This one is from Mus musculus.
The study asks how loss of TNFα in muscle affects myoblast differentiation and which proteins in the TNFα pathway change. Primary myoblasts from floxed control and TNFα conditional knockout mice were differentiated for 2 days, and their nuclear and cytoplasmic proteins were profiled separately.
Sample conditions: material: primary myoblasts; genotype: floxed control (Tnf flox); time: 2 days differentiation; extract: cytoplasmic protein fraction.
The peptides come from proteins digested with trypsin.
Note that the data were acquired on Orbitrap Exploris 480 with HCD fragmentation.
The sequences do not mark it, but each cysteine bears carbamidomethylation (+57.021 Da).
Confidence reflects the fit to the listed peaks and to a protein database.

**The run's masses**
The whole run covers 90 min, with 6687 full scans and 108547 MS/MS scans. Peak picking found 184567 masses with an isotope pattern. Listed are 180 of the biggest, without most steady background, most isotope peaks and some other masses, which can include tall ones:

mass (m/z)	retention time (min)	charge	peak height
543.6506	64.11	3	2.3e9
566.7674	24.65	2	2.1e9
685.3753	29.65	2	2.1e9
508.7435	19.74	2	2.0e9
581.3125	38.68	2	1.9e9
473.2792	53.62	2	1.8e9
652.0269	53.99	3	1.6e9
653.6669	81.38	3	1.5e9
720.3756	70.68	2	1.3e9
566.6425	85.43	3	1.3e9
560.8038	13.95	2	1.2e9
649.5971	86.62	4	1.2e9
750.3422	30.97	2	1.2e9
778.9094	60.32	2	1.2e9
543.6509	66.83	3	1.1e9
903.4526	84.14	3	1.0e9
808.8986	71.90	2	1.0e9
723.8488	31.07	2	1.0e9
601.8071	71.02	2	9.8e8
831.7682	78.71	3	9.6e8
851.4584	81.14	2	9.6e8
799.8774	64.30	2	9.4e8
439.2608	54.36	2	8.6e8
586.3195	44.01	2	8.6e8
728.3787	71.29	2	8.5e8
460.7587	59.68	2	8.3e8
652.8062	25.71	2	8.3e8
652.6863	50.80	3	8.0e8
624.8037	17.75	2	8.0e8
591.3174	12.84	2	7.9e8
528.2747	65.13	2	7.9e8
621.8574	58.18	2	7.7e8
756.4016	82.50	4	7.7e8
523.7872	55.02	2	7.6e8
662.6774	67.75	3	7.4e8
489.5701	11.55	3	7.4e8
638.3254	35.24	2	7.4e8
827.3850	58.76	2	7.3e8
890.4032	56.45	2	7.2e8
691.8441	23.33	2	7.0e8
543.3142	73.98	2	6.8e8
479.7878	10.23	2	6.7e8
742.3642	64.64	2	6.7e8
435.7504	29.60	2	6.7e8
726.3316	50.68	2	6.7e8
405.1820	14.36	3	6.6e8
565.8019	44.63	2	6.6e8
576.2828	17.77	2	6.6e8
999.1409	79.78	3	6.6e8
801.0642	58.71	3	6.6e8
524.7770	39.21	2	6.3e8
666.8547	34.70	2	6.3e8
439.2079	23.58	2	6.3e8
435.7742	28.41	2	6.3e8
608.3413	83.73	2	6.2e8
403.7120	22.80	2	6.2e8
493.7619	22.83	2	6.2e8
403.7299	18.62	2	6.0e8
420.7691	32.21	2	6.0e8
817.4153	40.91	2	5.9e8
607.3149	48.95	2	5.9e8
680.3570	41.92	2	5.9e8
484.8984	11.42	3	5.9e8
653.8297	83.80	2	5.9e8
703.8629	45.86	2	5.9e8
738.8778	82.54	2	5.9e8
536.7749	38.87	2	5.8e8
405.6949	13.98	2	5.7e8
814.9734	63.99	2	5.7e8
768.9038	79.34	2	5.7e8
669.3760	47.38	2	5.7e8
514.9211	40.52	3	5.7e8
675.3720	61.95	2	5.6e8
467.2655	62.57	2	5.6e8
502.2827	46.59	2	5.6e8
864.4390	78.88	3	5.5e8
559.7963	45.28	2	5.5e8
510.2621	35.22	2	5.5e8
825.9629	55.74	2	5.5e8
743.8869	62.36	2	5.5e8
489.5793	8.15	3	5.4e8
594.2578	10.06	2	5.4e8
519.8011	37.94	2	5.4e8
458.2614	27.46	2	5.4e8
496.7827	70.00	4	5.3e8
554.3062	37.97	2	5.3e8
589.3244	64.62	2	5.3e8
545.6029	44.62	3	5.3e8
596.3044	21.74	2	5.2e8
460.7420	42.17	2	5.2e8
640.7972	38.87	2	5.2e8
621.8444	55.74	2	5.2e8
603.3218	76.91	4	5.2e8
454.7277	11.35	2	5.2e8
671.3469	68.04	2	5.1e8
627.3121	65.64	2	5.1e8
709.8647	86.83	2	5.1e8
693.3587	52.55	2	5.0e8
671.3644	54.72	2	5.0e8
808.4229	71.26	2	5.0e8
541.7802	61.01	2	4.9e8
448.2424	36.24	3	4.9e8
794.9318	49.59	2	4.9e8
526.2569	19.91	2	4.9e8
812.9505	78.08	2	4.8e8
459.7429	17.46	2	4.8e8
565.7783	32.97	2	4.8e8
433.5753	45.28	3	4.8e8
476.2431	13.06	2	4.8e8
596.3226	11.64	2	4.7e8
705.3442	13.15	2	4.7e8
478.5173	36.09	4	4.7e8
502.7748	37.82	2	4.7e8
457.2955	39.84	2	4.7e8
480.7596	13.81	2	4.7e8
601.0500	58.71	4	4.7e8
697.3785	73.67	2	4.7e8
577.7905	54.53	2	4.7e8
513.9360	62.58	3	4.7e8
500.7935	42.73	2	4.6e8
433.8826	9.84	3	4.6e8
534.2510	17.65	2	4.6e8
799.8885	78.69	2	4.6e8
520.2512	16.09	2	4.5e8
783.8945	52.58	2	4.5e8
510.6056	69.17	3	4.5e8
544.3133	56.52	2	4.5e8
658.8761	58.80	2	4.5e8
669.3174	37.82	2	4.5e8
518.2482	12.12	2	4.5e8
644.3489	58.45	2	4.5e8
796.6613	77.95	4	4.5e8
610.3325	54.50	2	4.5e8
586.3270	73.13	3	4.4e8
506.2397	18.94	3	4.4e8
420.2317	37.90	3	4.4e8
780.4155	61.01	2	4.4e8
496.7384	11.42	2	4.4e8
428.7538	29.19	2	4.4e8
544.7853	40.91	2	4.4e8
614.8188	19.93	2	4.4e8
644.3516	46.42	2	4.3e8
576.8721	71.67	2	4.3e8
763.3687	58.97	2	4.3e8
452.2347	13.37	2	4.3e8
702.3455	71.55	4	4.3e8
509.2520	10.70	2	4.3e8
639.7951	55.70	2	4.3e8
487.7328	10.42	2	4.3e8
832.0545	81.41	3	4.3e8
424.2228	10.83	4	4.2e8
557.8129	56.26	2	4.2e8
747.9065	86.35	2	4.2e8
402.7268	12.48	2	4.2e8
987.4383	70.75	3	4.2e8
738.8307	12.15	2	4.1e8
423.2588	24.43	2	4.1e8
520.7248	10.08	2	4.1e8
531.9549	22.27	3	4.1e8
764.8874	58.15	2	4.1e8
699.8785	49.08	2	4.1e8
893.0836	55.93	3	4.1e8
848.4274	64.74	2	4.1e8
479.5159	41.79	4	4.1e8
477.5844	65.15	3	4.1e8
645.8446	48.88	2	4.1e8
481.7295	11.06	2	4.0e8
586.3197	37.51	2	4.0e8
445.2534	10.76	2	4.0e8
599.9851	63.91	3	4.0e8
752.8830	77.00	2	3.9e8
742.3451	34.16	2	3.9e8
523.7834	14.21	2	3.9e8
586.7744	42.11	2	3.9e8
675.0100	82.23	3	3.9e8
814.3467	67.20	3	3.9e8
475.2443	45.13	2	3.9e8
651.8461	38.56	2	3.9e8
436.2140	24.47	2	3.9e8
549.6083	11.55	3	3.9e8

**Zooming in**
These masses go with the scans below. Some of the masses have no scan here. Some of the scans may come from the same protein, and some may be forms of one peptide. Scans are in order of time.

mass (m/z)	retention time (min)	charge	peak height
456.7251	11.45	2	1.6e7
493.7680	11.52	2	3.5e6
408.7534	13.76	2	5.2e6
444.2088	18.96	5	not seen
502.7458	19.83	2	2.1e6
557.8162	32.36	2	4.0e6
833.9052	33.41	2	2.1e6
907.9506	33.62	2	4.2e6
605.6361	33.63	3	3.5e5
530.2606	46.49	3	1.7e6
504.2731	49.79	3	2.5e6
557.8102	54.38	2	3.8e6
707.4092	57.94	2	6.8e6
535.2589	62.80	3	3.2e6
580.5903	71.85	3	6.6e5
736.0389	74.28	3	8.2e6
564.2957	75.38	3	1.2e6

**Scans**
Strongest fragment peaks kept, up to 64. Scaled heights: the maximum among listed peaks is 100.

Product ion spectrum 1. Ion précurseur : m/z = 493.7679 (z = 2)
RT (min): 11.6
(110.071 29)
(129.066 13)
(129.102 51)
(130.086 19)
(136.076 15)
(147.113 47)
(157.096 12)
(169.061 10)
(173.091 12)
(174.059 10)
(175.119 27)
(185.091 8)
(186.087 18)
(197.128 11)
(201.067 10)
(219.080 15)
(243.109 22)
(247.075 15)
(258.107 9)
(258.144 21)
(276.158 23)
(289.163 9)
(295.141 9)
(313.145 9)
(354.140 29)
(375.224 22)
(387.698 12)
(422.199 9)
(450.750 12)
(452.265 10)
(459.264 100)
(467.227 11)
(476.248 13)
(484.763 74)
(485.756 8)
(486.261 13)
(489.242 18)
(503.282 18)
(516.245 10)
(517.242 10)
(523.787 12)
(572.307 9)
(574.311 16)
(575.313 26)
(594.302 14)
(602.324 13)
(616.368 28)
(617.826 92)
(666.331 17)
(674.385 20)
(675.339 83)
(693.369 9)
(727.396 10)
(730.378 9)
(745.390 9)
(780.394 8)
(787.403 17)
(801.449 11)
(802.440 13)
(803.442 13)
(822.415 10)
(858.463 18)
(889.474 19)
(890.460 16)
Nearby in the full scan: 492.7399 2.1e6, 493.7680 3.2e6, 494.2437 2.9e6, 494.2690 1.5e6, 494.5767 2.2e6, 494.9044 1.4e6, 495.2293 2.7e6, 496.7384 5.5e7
Call: QGGQLQVEK 0.99
Marked peaks:
m/z 129.102: y1-18
m/z 130.086: y1-17
m/z 147.113: y1
m/z 169.061: b2-17
m/z 186.087: b2
m/z 243.109: b3
m/z 258.144: y2-18
m/z 276.158: y2
m/z 354.140: b4-17
m/z 375.224: y3
m/z 467.227: b5-17
m/z 484.763: prec-18(2+)
m/z 486.261: y4-17
m/z 503.282: y4
m/z 594.302: b6-18
m/z 616.368: y5
m/z 693.369: b7-18
m/z 727.396: y6-17
m/z 801.449: y7
m/z 822.415: b8-18
m/z 858.463: y8
Likely interfering peptide: GAEQLAEGGR (2+, m/z 494.25): b2 129.066, y1 175.119, b3 258.107, y3 289.163, y5 489.242, y6 602.324

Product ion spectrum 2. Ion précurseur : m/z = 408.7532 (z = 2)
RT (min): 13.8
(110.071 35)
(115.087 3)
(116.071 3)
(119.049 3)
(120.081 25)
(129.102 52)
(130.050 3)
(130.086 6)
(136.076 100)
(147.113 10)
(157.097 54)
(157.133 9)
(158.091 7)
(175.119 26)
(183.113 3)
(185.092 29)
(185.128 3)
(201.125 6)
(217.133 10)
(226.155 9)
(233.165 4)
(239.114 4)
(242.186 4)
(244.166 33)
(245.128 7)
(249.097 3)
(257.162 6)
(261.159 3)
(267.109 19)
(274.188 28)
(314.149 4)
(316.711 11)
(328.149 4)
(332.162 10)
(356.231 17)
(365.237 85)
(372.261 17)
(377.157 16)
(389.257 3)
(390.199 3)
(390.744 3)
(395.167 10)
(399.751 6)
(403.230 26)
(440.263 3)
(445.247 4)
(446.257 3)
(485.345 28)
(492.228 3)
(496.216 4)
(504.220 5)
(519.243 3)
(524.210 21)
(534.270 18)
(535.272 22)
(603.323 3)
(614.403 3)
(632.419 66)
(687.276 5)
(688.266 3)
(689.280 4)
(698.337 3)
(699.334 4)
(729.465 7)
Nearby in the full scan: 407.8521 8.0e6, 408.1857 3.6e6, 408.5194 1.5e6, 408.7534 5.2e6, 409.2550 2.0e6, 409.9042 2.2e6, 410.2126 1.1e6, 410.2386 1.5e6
Call: SPFLKPK 0.99
Marked peaks:
m/z 120.081: immonium F
m/z 129.102: y1-18
m/z 130.086: y1-17
m/z 147.113: y1
m/z 157.097: a2
m/z 185.092: b2
m/z 217.133: PF-28 internal
m/z 226.155: y2-18
m/z 233.165: FL-28 internal
m/z 242.186: LK internal
m/z 244.166: y2
m/z 245.128: PF internal
m/z 261.159: FL internal
m/z 314.149: b3-18
m/z 316.711: y5(2+)
m/z 332.162: b3
m/z 365.237: y6(2+)
m/z 372.261: y3
m/z 389.257: FLK internal
m/z 399.751: prec-18(2+)
m/z 445.247: b4
m/z 485.345: y4
m/z 632.419: y5
m/z 729.465: y6
Likely interfering peptide: HEQEYMEVR (3+, m/z 407.52): y1 175.119, b2 267.109, y2 274.188, b3 395.167, y3 403.230, b4 524.210, y4 534.270, b5 687.276

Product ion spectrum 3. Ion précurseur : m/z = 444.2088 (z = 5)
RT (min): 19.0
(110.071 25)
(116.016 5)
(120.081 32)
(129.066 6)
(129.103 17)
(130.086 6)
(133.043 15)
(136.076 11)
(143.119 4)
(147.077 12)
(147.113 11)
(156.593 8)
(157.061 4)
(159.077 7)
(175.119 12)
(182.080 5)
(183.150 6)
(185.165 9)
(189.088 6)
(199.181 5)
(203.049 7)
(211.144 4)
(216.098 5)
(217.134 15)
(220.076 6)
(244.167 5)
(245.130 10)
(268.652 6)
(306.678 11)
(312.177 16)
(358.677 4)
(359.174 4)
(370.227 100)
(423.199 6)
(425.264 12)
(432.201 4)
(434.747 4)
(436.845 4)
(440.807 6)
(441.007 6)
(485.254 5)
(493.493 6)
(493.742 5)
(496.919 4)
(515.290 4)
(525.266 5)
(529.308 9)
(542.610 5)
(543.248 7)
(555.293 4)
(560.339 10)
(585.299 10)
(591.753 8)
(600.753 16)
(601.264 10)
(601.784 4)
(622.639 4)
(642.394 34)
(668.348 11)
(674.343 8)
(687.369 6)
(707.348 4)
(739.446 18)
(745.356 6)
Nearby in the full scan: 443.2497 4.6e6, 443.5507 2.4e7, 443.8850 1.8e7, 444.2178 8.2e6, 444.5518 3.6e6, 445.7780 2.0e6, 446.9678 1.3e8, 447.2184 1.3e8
Call: CSSEGAHLEHAELQDQLHR 0.99
Marked peaks:
m/z 110.071: immonium H
m/z 133.043: a1
m/z 156.593: y2(2+)
m/z 175.119: y1
m/z 220.076: a2
m/z 268.652: y4-17(2+)
m/z 312.177: y2
m/z 425.264: y3
m/z 436.845: b12(3+)
m/z 440.807: prec-17(5+)
m/z 441.007: prec-17(5+) isotope
m/z 496.919: y12(3+)
m/z 542.610: y13(3+)
m/z 555.293: y9(2+)
m/z 585.299: y15(3+)
m/z 668.348: y5

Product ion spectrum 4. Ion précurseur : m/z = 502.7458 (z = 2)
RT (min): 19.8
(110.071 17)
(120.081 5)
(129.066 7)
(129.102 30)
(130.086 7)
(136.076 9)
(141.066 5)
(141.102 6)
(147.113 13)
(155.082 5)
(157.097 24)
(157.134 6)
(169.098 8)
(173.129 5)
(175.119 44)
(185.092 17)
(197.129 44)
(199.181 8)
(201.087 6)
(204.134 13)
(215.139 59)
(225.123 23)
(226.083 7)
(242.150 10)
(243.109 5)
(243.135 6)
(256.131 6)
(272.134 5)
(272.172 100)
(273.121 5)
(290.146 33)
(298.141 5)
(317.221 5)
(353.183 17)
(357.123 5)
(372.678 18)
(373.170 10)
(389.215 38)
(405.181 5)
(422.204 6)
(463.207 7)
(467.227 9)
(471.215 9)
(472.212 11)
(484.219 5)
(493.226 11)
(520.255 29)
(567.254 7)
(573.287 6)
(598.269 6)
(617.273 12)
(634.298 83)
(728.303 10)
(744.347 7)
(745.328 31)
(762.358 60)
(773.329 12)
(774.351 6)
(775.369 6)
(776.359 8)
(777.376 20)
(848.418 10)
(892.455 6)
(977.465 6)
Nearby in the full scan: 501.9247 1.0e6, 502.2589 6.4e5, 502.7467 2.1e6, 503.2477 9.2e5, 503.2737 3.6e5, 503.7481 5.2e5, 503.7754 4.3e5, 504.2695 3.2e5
Call: ELQNMVDR 0.99
Marked peaks:
m/z 175.119: y1
m/z 215.139: a2
m/z 225.123: b2-18
m/z 242.150: LQ internal
m/z 243.109: QN internal
m/z 243.135: b2
m/z 272.134: y2-18
m/z 273.121: y2-17
m/z 290.146: y2
m/z 353.183: b3-18
m/z 372.678: y6-18(2+)
m/z 373.170: y6-17(2+)
m/z 389.215: y3
m/z 467.227: b4-18
m/z 520.255: y4
m/z 598.269: b5-18
m/z 617.273: y5-17
m/z 634.298: y5
m/z 744.347: y6-18
m/z 745.328: y6-17
m/z 762.358: y6

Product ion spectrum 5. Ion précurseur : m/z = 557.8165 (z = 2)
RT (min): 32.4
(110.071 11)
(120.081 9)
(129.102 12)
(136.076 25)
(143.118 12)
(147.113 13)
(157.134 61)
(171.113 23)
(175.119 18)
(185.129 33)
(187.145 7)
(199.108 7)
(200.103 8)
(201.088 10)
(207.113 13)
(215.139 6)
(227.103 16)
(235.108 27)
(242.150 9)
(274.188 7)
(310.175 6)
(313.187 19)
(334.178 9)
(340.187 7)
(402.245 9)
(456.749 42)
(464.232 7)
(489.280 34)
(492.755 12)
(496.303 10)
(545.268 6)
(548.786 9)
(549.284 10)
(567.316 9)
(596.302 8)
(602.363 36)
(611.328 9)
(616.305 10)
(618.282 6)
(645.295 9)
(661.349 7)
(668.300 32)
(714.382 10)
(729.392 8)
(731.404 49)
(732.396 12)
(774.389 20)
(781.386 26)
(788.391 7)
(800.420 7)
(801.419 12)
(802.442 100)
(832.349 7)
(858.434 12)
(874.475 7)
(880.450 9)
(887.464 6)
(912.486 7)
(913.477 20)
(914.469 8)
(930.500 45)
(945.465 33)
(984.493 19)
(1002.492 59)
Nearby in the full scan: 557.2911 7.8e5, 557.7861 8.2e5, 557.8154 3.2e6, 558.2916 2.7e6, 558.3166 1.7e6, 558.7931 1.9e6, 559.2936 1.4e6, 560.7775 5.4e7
Call: ALQAELSQVR 0.99
Marked peaks:
m/z 157.134: a2
m/z 175.119: y1
m/z 185.129: b2
m/z 200.103: QA internal
m/z 201.088: AE internal
m/z 242.150: LQ internal
m/z 274.188: y2
m/z 313.187: b3
m/z 402.245: y3
m/z 456.749: y8-18(2+)
m/z 489.280: y4
m/z 602.363: y5
m/z 714.382: y6-17
m/z 731.404: y6
m/z 802.442: y7
m/z 912.486: y8-18
m/z 913.477: y8-17
m/z 930.500: y8

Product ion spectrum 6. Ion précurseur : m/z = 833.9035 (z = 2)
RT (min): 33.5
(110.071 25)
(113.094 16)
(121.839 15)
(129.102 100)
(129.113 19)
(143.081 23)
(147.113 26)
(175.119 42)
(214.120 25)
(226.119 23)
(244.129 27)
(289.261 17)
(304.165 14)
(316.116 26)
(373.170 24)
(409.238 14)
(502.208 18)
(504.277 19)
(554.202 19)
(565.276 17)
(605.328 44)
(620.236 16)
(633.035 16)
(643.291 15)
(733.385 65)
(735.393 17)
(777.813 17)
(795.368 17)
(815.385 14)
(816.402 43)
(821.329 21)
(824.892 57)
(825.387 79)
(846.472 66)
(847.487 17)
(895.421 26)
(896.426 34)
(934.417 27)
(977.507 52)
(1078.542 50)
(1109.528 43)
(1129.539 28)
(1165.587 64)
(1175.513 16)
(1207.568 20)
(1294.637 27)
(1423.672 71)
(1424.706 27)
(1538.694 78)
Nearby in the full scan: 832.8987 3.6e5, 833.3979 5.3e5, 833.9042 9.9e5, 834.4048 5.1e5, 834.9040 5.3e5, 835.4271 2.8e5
Call: KDEESTMLQTSLER 0.99
Marked peaks:
m/z 129.113: immonium R
m/z 175.119: y1
m/z 226.119: b2-18
m/z 244.129: b2
m/z 304.165: y2
m/z 373.170: b3
m/z 502.208: b4
m/z 504.277: y4
m/z 605.328: y5
m/z 733.385: y6
m/z 821.329: b7
m/z 824.892: prec-18(2+)
m/z 825.387: prec-17(2+)
m/z 846.472: y7
m/z 934.417: b8
m/z 977.507: y8
m/z 1078.542: y9
m/z 1165.587: y10
m/z 1294.637: y11
m/z 1423.672: y12
m/z 1538.694: y13

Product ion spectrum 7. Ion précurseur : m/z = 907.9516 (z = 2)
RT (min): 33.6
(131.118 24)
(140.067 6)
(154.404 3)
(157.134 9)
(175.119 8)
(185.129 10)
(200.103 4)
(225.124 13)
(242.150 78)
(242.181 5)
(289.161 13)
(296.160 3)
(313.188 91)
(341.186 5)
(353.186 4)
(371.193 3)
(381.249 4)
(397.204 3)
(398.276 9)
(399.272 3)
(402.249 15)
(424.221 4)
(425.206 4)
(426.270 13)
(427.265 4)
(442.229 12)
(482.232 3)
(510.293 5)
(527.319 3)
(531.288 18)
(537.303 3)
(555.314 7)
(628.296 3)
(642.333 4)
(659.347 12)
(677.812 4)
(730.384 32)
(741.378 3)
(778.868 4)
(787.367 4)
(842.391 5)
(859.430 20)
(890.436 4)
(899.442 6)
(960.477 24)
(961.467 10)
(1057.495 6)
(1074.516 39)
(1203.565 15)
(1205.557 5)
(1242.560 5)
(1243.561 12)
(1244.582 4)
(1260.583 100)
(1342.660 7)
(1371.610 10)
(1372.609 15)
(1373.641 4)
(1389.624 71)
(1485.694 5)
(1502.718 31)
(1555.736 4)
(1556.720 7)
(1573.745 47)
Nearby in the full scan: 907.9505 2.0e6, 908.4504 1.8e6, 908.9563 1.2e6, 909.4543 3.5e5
Call: LQALEGENTEAQELNR 0.99
Marked peaks:
m/z 157.134: AL-28 internal
m/z 175.119: y1
m/z 185.129: AL internal
m/z 200.103: QA internal
m/z 225.124: b2-17
m/z 242.150: b2
m/z 289.161: y2
m/z 296.160: b3-17
m/z 313.188: b3
m/z 371.193: QEL internal
m/z 398.276: a4
m/z 402.249: y3
m/z 426.270: b4
m/z 442.229: QALE internal
m/z 527.319: a5
m/z 531.288: y4
m/z 537.303: b5-18
m/z 555.314: b5
m/z 659.347: y5
m/z 730.384: y6
m/z 741.378: b7
m/z 778.868: y14-17(2+)
m/z 859.430: y7
m/z 899.442: prec-17(2+)
m/z 960.477: y8
m/z 1057.495: y9-17
m/z 1074.516: y9
m/z 1203.565: y10
m/z 1243.561: y11-17
m/z 1260.583: y11
m/z 1371.610: y12-18
m/z 1372.609: y12-17
m/z 1389.624: y12
m/z 1485.694: y13-17
m/z 1502.718: y13
m/z 1555.736: y14-18
m/z 1556.720: y14-17
m/z 1573.745: y14

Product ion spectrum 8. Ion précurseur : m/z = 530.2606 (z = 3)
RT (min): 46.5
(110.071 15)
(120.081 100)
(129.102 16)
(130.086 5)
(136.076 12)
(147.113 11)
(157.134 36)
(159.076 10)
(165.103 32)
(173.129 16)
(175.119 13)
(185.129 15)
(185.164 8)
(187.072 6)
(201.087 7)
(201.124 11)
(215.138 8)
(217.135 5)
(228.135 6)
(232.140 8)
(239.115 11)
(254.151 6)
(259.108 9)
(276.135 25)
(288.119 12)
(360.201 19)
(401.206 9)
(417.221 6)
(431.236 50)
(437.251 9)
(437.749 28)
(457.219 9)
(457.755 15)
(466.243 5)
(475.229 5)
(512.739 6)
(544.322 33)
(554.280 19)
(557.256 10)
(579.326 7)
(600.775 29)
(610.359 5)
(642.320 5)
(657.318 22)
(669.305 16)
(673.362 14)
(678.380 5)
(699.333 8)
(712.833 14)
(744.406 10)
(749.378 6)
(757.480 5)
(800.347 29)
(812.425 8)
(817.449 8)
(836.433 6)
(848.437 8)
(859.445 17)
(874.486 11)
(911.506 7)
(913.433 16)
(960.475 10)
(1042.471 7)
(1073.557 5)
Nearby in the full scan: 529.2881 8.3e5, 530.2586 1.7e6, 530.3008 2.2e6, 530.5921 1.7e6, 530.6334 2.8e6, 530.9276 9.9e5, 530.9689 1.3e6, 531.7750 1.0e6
Call: FQLSAEIMDHQNR 0.90
Marked peaks:
m/z 110.071: immonium H
m/z 120.081: immonium F
m/z 175.119: y1
m/z 259.108: b2-17
m/z 276.135: b2
m/z 288.119: SAE internal
m/z 401.206: LSAE internal
m/z 417.221: y3
m/z 457.219: y7(2+)
m/z 512.739: y8-18(2+)
m/z 554.280: y4
m/z 557.256: y9(2+)
m/z 600.775: y10(2+)
m/z 657.318: y11(2+)
m/z 669.305: y5
m/z 712.833: y12-17(2+)
m/z 800.347: y6
m/z 913.433: y7
m/z 1042.471: y8
Likely interfering peptide: ALTTQLTDAELAQGR (3+, m/z 529.95): b2 185.129, y2 232.140, y3 360.201, y4 431.236, y5 544.322, y6 673.362, y9 960.475, y10 1073.557

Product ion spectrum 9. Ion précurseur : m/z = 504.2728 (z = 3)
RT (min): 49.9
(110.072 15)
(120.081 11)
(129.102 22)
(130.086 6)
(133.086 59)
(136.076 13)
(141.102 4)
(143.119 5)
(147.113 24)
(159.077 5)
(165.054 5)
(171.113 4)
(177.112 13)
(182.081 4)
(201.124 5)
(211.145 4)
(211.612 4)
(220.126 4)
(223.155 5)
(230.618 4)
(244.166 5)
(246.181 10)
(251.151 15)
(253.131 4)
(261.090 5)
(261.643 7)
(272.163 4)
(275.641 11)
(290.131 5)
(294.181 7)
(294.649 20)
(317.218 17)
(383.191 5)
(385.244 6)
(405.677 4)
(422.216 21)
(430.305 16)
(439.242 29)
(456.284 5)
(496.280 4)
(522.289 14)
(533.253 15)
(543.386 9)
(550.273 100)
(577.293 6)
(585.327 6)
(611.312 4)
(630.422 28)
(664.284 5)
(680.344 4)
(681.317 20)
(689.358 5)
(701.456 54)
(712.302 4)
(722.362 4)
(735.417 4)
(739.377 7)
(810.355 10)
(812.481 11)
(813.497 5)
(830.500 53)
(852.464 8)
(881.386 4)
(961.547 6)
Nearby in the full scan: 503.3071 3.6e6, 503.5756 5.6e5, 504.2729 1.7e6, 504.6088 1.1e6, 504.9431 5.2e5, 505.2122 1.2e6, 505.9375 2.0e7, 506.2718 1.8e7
Call: HLGNQMEASLLAVK 0.99
Marked peaks:
m/z 110.072: immonium H
m/z 129.102: y1-18
m/z 130.086: y1-17
m/z 143.119: LG-28 internal
m/z 147.113: y1
m/z 159.077: AS internal
m/z 171.113: LG internal
m/z 201.124: SL internal
m/z 211.612: b4(2+)
m/z 223.155: a2
m/z 246.181: y2
m/z 251.151: b2
m/z 261.090: ME internal
m/z 272.163: ASL internal
m/z 275.641: b5(2+)
m/z 317.218: y3
m/z 385.244: ASLL internal
m/z 405.677: b7(2+)
m/z 422.216: b4
m/z 430.305: y4
m/z 533.253: b5-17
m/z 543.386: y5
m/z 550.273: b5
m/z 630.422: y6
m/z 664.284: b6-17
m/z 681.317: b6
m/z 701.456: y7
m/z 810.355: b7
m/z 812.481: y8-18
m/z 830.500: y8
m/z 881.386: b8
m/z 961.547: y9

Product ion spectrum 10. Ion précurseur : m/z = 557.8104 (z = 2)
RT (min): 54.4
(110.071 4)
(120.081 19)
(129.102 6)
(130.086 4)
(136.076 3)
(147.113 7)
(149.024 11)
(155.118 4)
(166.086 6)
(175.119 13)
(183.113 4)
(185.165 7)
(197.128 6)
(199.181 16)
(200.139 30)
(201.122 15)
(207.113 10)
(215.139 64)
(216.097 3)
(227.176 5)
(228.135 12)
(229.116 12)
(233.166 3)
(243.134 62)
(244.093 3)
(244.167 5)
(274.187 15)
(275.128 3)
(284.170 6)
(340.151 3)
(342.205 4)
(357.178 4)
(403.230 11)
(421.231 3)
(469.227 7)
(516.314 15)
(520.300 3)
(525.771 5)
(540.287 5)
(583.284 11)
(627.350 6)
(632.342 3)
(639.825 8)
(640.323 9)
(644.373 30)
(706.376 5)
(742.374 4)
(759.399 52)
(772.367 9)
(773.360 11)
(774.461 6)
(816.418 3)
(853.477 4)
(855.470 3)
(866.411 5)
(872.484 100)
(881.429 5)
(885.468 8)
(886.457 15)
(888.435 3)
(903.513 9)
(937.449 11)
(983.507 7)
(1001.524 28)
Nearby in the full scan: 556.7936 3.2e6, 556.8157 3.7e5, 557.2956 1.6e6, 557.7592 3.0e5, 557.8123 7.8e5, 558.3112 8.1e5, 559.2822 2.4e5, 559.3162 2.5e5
Call: LELDQLEVR 0.99
Marked peaks:
m/z 175.119: y1
m/z 215.139: a2
m/z 216.097: DQ-28 internal
m/z 243.134: b2
m/z 244.093: DQ internal
m/z 274.187: y2
m/z 342.205: LEV internal
m/z 357.178: LDQ internal
m/z 403.230: y3
m/z 516.314: y4
m/z 627.350: y5-17
m/z 644.373: y5
m/z 742.374: y6-17
m/z 759.399: y6
m/z 872.484: y7
m/z 983.507: y8-18
m/z 1001.524: y8

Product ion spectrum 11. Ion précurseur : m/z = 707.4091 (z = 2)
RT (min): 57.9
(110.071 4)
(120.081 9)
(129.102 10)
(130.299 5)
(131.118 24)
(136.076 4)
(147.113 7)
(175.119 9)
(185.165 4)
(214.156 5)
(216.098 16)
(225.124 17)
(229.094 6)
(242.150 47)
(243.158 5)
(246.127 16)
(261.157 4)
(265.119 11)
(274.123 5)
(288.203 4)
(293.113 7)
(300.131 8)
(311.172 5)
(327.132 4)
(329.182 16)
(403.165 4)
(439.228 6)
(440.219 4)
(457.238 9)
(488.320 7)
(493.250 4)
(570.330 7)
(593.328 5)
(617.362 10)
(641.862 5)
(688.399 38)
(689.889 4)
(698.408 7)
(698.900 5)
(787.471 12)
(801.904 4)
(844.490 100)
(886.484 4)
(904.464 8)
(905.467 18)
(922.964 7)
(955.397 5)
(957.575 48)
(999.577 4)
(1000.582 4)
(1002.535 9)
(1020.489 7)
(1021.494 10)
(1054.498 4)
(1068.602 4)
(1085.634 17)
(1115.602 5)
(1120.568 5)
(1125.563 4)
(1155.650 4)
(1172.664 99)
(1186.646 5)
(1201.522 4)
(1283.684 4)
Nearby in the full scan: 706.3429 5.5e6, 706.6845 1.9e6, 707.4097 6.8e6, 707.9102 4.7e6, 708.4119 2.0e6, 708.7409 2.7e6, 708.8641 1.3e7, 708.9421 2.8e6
Call: LQSQLGVAETVLR 0.99
Marked peaks:
m/z 175.119: y1
m/z 214.156: a2
m/z 216.098: QS internal
m/z 225.124: b2-17
m/z 242.150: b2
m/z 288.203: y2
m/z 311.172: b3-18
m/z 329.182: b3
m/z 439.228: b4-18
m/z 440.219: b4-17
m/z 457.238: b4
m/z 488.320: y4
m/z 570.330: b5
m/z 617.362: y5
m/z 641.862: y12-18(2+)
m/z 688.399: y6
m/z 698.408: prec-18(2+)
m/z 698.900: prec-17(2+)
m/z 787.471: y7
m/z 844.490: y8
m/z 957.575: y9
m/z 1068.602: y10-17
m/z 1085.634: y10
m/z 1172.664: y11

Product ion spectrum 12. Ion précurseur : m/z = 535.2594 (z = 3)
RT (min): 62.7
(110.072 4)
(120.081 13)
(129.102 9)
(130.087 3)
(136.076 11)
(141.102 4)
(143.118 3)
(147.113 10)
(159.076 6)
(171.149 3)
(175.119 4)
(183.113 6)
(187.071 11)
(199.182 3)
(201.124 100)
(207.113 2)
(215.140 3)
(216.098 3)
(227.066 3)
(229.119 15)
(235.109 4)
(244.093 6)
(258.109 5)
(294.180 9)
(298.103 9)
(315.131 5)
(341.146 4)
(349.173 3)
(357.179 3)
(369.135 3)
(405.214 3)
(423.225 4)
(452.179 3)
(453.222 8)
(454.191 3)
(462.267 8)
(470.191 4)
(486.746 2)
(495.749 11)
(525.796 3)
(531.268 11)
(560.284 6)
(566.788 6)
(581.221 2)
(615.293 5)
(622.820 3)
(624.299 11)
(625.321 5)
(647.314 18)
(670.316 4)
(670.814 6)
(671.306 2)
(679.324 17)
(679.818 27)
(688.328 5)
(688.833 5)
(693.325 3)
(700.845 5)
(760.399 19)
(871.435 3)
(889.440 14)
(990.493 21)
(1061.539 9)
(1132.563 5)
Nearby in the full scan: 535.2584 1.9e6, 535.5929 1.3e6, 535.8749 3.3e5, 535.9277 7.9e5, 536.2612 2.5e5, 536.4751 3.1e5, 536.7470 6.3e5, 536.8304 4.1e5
Call: DLQDAATELSHEFK 0.99
Marked peaks:
m/z 110.072: immonium H
m/z 120.081: immonium F
m/z 129.102: y1-18
m/z 130.087: y1-17
m/z 147.113: y1
m/z 159.076: DA-28 internal
m/z 187.071: DA internal
m/z 201.124: a2
m/z 216.098: QD-28 internal
m/z 229.119: b2
m/z 244.093: QD internal
m/z 258.109: DAA internal
m/z 294.180: y2
m/z 315.131: QDA internal
m/z 357.179: b3
m/z 405.214: y3-18
m/z 423.225: y3
m/z 454.191: b4-18
m/z 486.746: y8-18(2+)
m/z 495.749: y8(2+)
m/z 531.268: y9(2+)
m/z 560.284: y4
m/z 566.788: y10(2+)
m/z 615.293: y11-18(2+)
m/z 624.299: y11(2+)
m/z 647.314: y5
m/z 679.324: y12-18(2+)
m/z 679.818: y12-17(2+)
m/z 688.328: y12(2+)
m/z 688.833: y12(2+) isotope
m/z 760.399: y6
m/z 871.435: y7-18
m/z 889.440: y7
m/z 990.493: y8
m/z 1061.539: y9
m/z 1132.563: y10

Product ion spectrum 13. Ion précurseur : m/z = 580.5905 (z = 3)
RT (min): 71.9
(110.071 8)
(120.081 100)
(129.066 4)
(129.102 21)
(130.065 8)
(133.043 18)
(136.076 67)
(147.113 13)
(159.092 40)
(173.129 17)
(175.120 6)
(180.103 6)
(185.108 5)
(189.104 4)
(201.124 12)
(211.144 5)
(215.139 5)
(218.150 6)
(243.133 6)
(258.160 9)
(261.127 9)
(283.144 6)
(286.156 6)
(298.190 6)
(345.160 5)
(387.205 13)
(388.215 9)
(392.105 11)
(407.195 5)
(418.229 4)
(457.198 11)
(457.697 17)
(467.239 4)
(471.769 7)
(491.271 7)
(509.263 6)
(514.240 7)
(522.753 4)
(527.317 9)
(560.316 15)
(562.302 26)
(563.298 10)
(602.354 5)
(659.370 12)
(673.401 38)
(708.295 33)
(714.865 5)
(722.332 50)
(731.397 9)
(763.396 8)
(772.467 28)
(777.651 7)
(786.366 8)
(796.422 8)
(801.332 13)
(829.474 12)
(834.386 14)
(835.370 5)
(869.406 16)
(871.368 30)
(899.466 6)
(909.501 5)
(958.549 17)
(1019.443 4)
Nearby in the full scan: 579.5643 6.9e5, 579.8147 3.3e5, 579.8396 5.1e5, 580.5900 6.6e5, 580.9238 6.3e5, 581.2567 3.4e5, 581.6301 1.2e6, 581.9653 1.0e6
Call: KDYWDYFCACLAK 0.99
Marked peaks:
m/z 120.081: immonium F
m/z 129.102: y1-18
m/z 133.043: immonium C(cam)
m/z 136.076: immonium Y
m/z 147.113: y1
m/z 159.092: immonium W
m/z 201.124: y2-17
m/z 218.150: y2
m/z 345.160: ACL internal
m/z 392.105: CAC internal
m/z 407.195: b3
m/z 491.271: y4
m/z 562.302: y5
m/z 708.295: b5
m/z 722.332: y6
m/z 869.406: y7
m/z 871.368: b6
Likely interfering peptide: AKDIVPGDIVEIAVGDK (3+, m/z 580.33): y4 418.229, b5 527.317, y6 602.354, y7 731.397, b8 796.422, b9 909.501

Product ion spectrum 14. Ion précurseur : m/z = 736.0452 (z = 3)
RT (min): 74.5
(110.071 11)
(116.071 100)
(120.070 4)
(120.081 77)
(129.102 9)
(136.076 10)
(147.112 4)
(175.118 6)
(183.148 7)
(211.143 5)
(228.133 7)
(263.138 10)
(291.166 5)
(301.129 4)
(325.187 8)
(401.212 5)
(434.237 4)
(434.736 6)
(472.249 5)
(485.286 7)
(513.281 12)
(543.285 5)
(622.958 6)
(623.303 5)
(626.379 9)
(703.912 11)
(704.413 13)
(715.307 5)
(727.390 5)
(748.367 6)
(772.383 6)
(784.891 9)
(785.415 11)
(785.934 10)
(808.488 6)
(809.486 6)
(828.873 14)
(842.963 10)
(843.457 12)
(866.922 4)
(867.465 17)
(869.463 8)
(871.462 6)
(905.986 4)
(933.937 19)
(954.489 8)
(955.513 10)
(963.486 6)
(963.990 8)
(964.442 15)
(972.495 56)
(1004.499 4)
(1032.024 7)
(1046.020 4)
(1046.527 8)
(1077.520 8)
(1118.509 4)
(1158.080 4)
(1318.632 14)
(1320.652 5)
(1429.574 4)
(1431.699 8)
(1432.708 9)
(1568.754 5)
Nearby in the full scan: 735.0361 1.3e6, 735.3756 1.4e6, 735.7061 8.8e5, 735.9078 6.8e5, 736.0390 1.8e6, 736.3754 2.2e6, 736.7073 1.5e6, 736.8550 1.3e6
Call: VLYHLTVDRPVIYDGSDFP 0.90
Marked peaks:
m/z 110.071: immonium H
m/z 116.071: y1
m/z 120.081: immonium F
m/z 136.076: immonium Y
m/z 263.138: y2
m/z 301.129: YH internal
m/z 485.286: a4
m/z 513.281: b4
m/z 703.912: b12(2+)
m/z 704.413: b12(2+) isotope
m/z 842.963: b14(2+)
m/z 871.462: b15(2+)
m/z 905.986: b16-18(2+)
m/z 963.486: b17-18(2+)
m/z 963.990: b17-17(2+)
m/z 972.495: b17(2+)
m/z 1046.020: b18(2+)
m/z 1046.527: b18(2+) isotope
Likely interfering peptide: LRPLLSQLGGTLSPNLAAPER (3+, m/z 735.09): y1 175.118, y3 401.212, y4 472.249, y5 543.285, y8 867.465

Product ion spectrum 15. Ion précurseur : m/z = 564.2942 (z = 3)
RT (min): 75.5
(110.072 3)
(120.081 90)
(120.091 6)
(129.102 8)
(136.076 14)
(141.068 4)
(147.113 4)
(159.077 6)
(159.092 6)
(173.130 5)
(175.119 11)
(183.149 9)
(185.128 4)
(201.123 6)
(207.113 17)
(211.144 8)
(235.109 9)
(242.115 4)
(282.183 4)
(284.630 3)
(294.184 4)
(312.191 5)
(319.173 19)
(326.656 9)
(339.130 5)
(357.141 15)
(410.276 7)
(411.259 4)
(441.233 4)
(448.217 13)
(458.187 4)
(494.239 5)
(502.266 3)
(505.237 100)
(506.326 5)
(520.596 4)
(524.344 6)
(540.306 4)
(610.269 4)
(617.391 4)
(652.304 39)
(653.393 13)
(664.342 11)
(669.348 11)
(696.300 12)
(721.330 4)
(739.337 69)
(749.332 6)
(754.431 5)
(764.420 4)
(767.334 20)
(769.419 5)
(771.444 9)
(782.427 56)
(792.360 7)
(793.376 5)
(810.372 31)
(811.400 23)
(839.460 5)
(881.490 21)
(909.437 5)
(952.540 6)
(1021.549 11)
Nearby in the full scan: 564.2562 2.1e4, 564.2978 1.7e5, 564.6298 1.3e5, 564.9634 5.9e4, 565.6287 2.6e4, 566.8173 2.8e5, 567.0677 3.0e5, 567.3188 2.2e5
Call: LPLTVEEVASFGEGSR 0.98
Marked peaks:
m/z 120.081: immonium F
m/z 141.068: AS-18 internal
m/z 159.077: AS internal
m/z 173.130: TV-28 internal
m/z 175.119: y1
m/z 183.149: a2
m/z 201.123: TV internal
m/z 207.113: SF-28 internal
m/z 211.144: b2
m/z 235.109: SF internal
m/z 294.184: PLT-18 internal
m/z 312.191: PLT internal
m/z 319.173: y3
m/z 326.656: y6(2+)
m/z 411.259: PLTV internal
m/z 448.217: y4
m/z 505.237: y5
m/z 506.326: b5-18
m/z 524.344: b5
m/z 540.306: PLTVE internal
m/z 652.304: y6
m/z 653.393: b6
m/z 669.348: PLTVEE internal
m/z 721.330: y7-18
m/z 739.337: y7
m/z 754.431: a7
m/z 764.420: b7-18
m/z 782.427: b7
m/z 792.360: y8-18
m/z 810.372: y8
m/z 881.490: b8
m/z 909.437: y9
m/z 952.540: b9
m/z 1021.549: b10-18

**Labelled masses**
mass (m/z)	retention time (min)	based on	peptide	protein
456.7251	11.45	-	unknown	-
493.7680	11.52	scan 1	QGGQLQVEK	Fyco1
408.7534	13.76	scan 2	SPFLKPK	Fyco1
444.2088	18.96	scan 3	CSSEGAHLEHAELQDQLHR	Fyco1
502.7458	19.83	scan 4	ELQNMVDR	Fyco1
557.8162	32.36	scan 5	ALQAELSQVR	Fyco1
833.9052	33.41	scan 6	KDEESTMLQTSLER	Fyco1
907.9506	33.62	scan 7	LQALEGENTEAQELNR	Fyco1
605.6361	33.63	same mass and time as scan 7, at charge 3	LQALEGENTEAQELNR	Fyco1
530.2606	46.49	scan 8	FQLSAEIMDHQNR	Fyco1
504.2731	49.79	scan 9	HLGNQMEASLLAVK	Fyco1
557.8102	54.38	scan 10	LELDQLEVR	Fyco1
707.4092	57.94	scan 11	LQSQLGVAETVLR	Fyco1
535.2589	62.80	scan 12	DLQDAATELSHEFK	Fyco1
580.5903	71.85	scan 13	KDYWDYFCACLAK	Fyco1
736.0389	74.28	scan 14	VLYHLTVDRPVIYDGSDFP	Fyco1
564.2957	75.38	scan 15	LPLTVEEVASFGEGSR	Fyco1

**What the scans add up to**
- Scans 1, 2, 3, 4, 5, 6, 7, 8, 9, 10, 11, 12, 13, 14 and 15: 15 peptides of FYVE and coiled-coil domain-containing protein 1 (Fyco1, Q8VDC1). These scans cover residues 16-29, 68-80, 139-145, 237-245, 270-278, 398-413, 588-595, 636-649, 768-780, 831-859, 964-976, 1036-1049, 1309-1324 and 1419-1437 of its 1437 residues.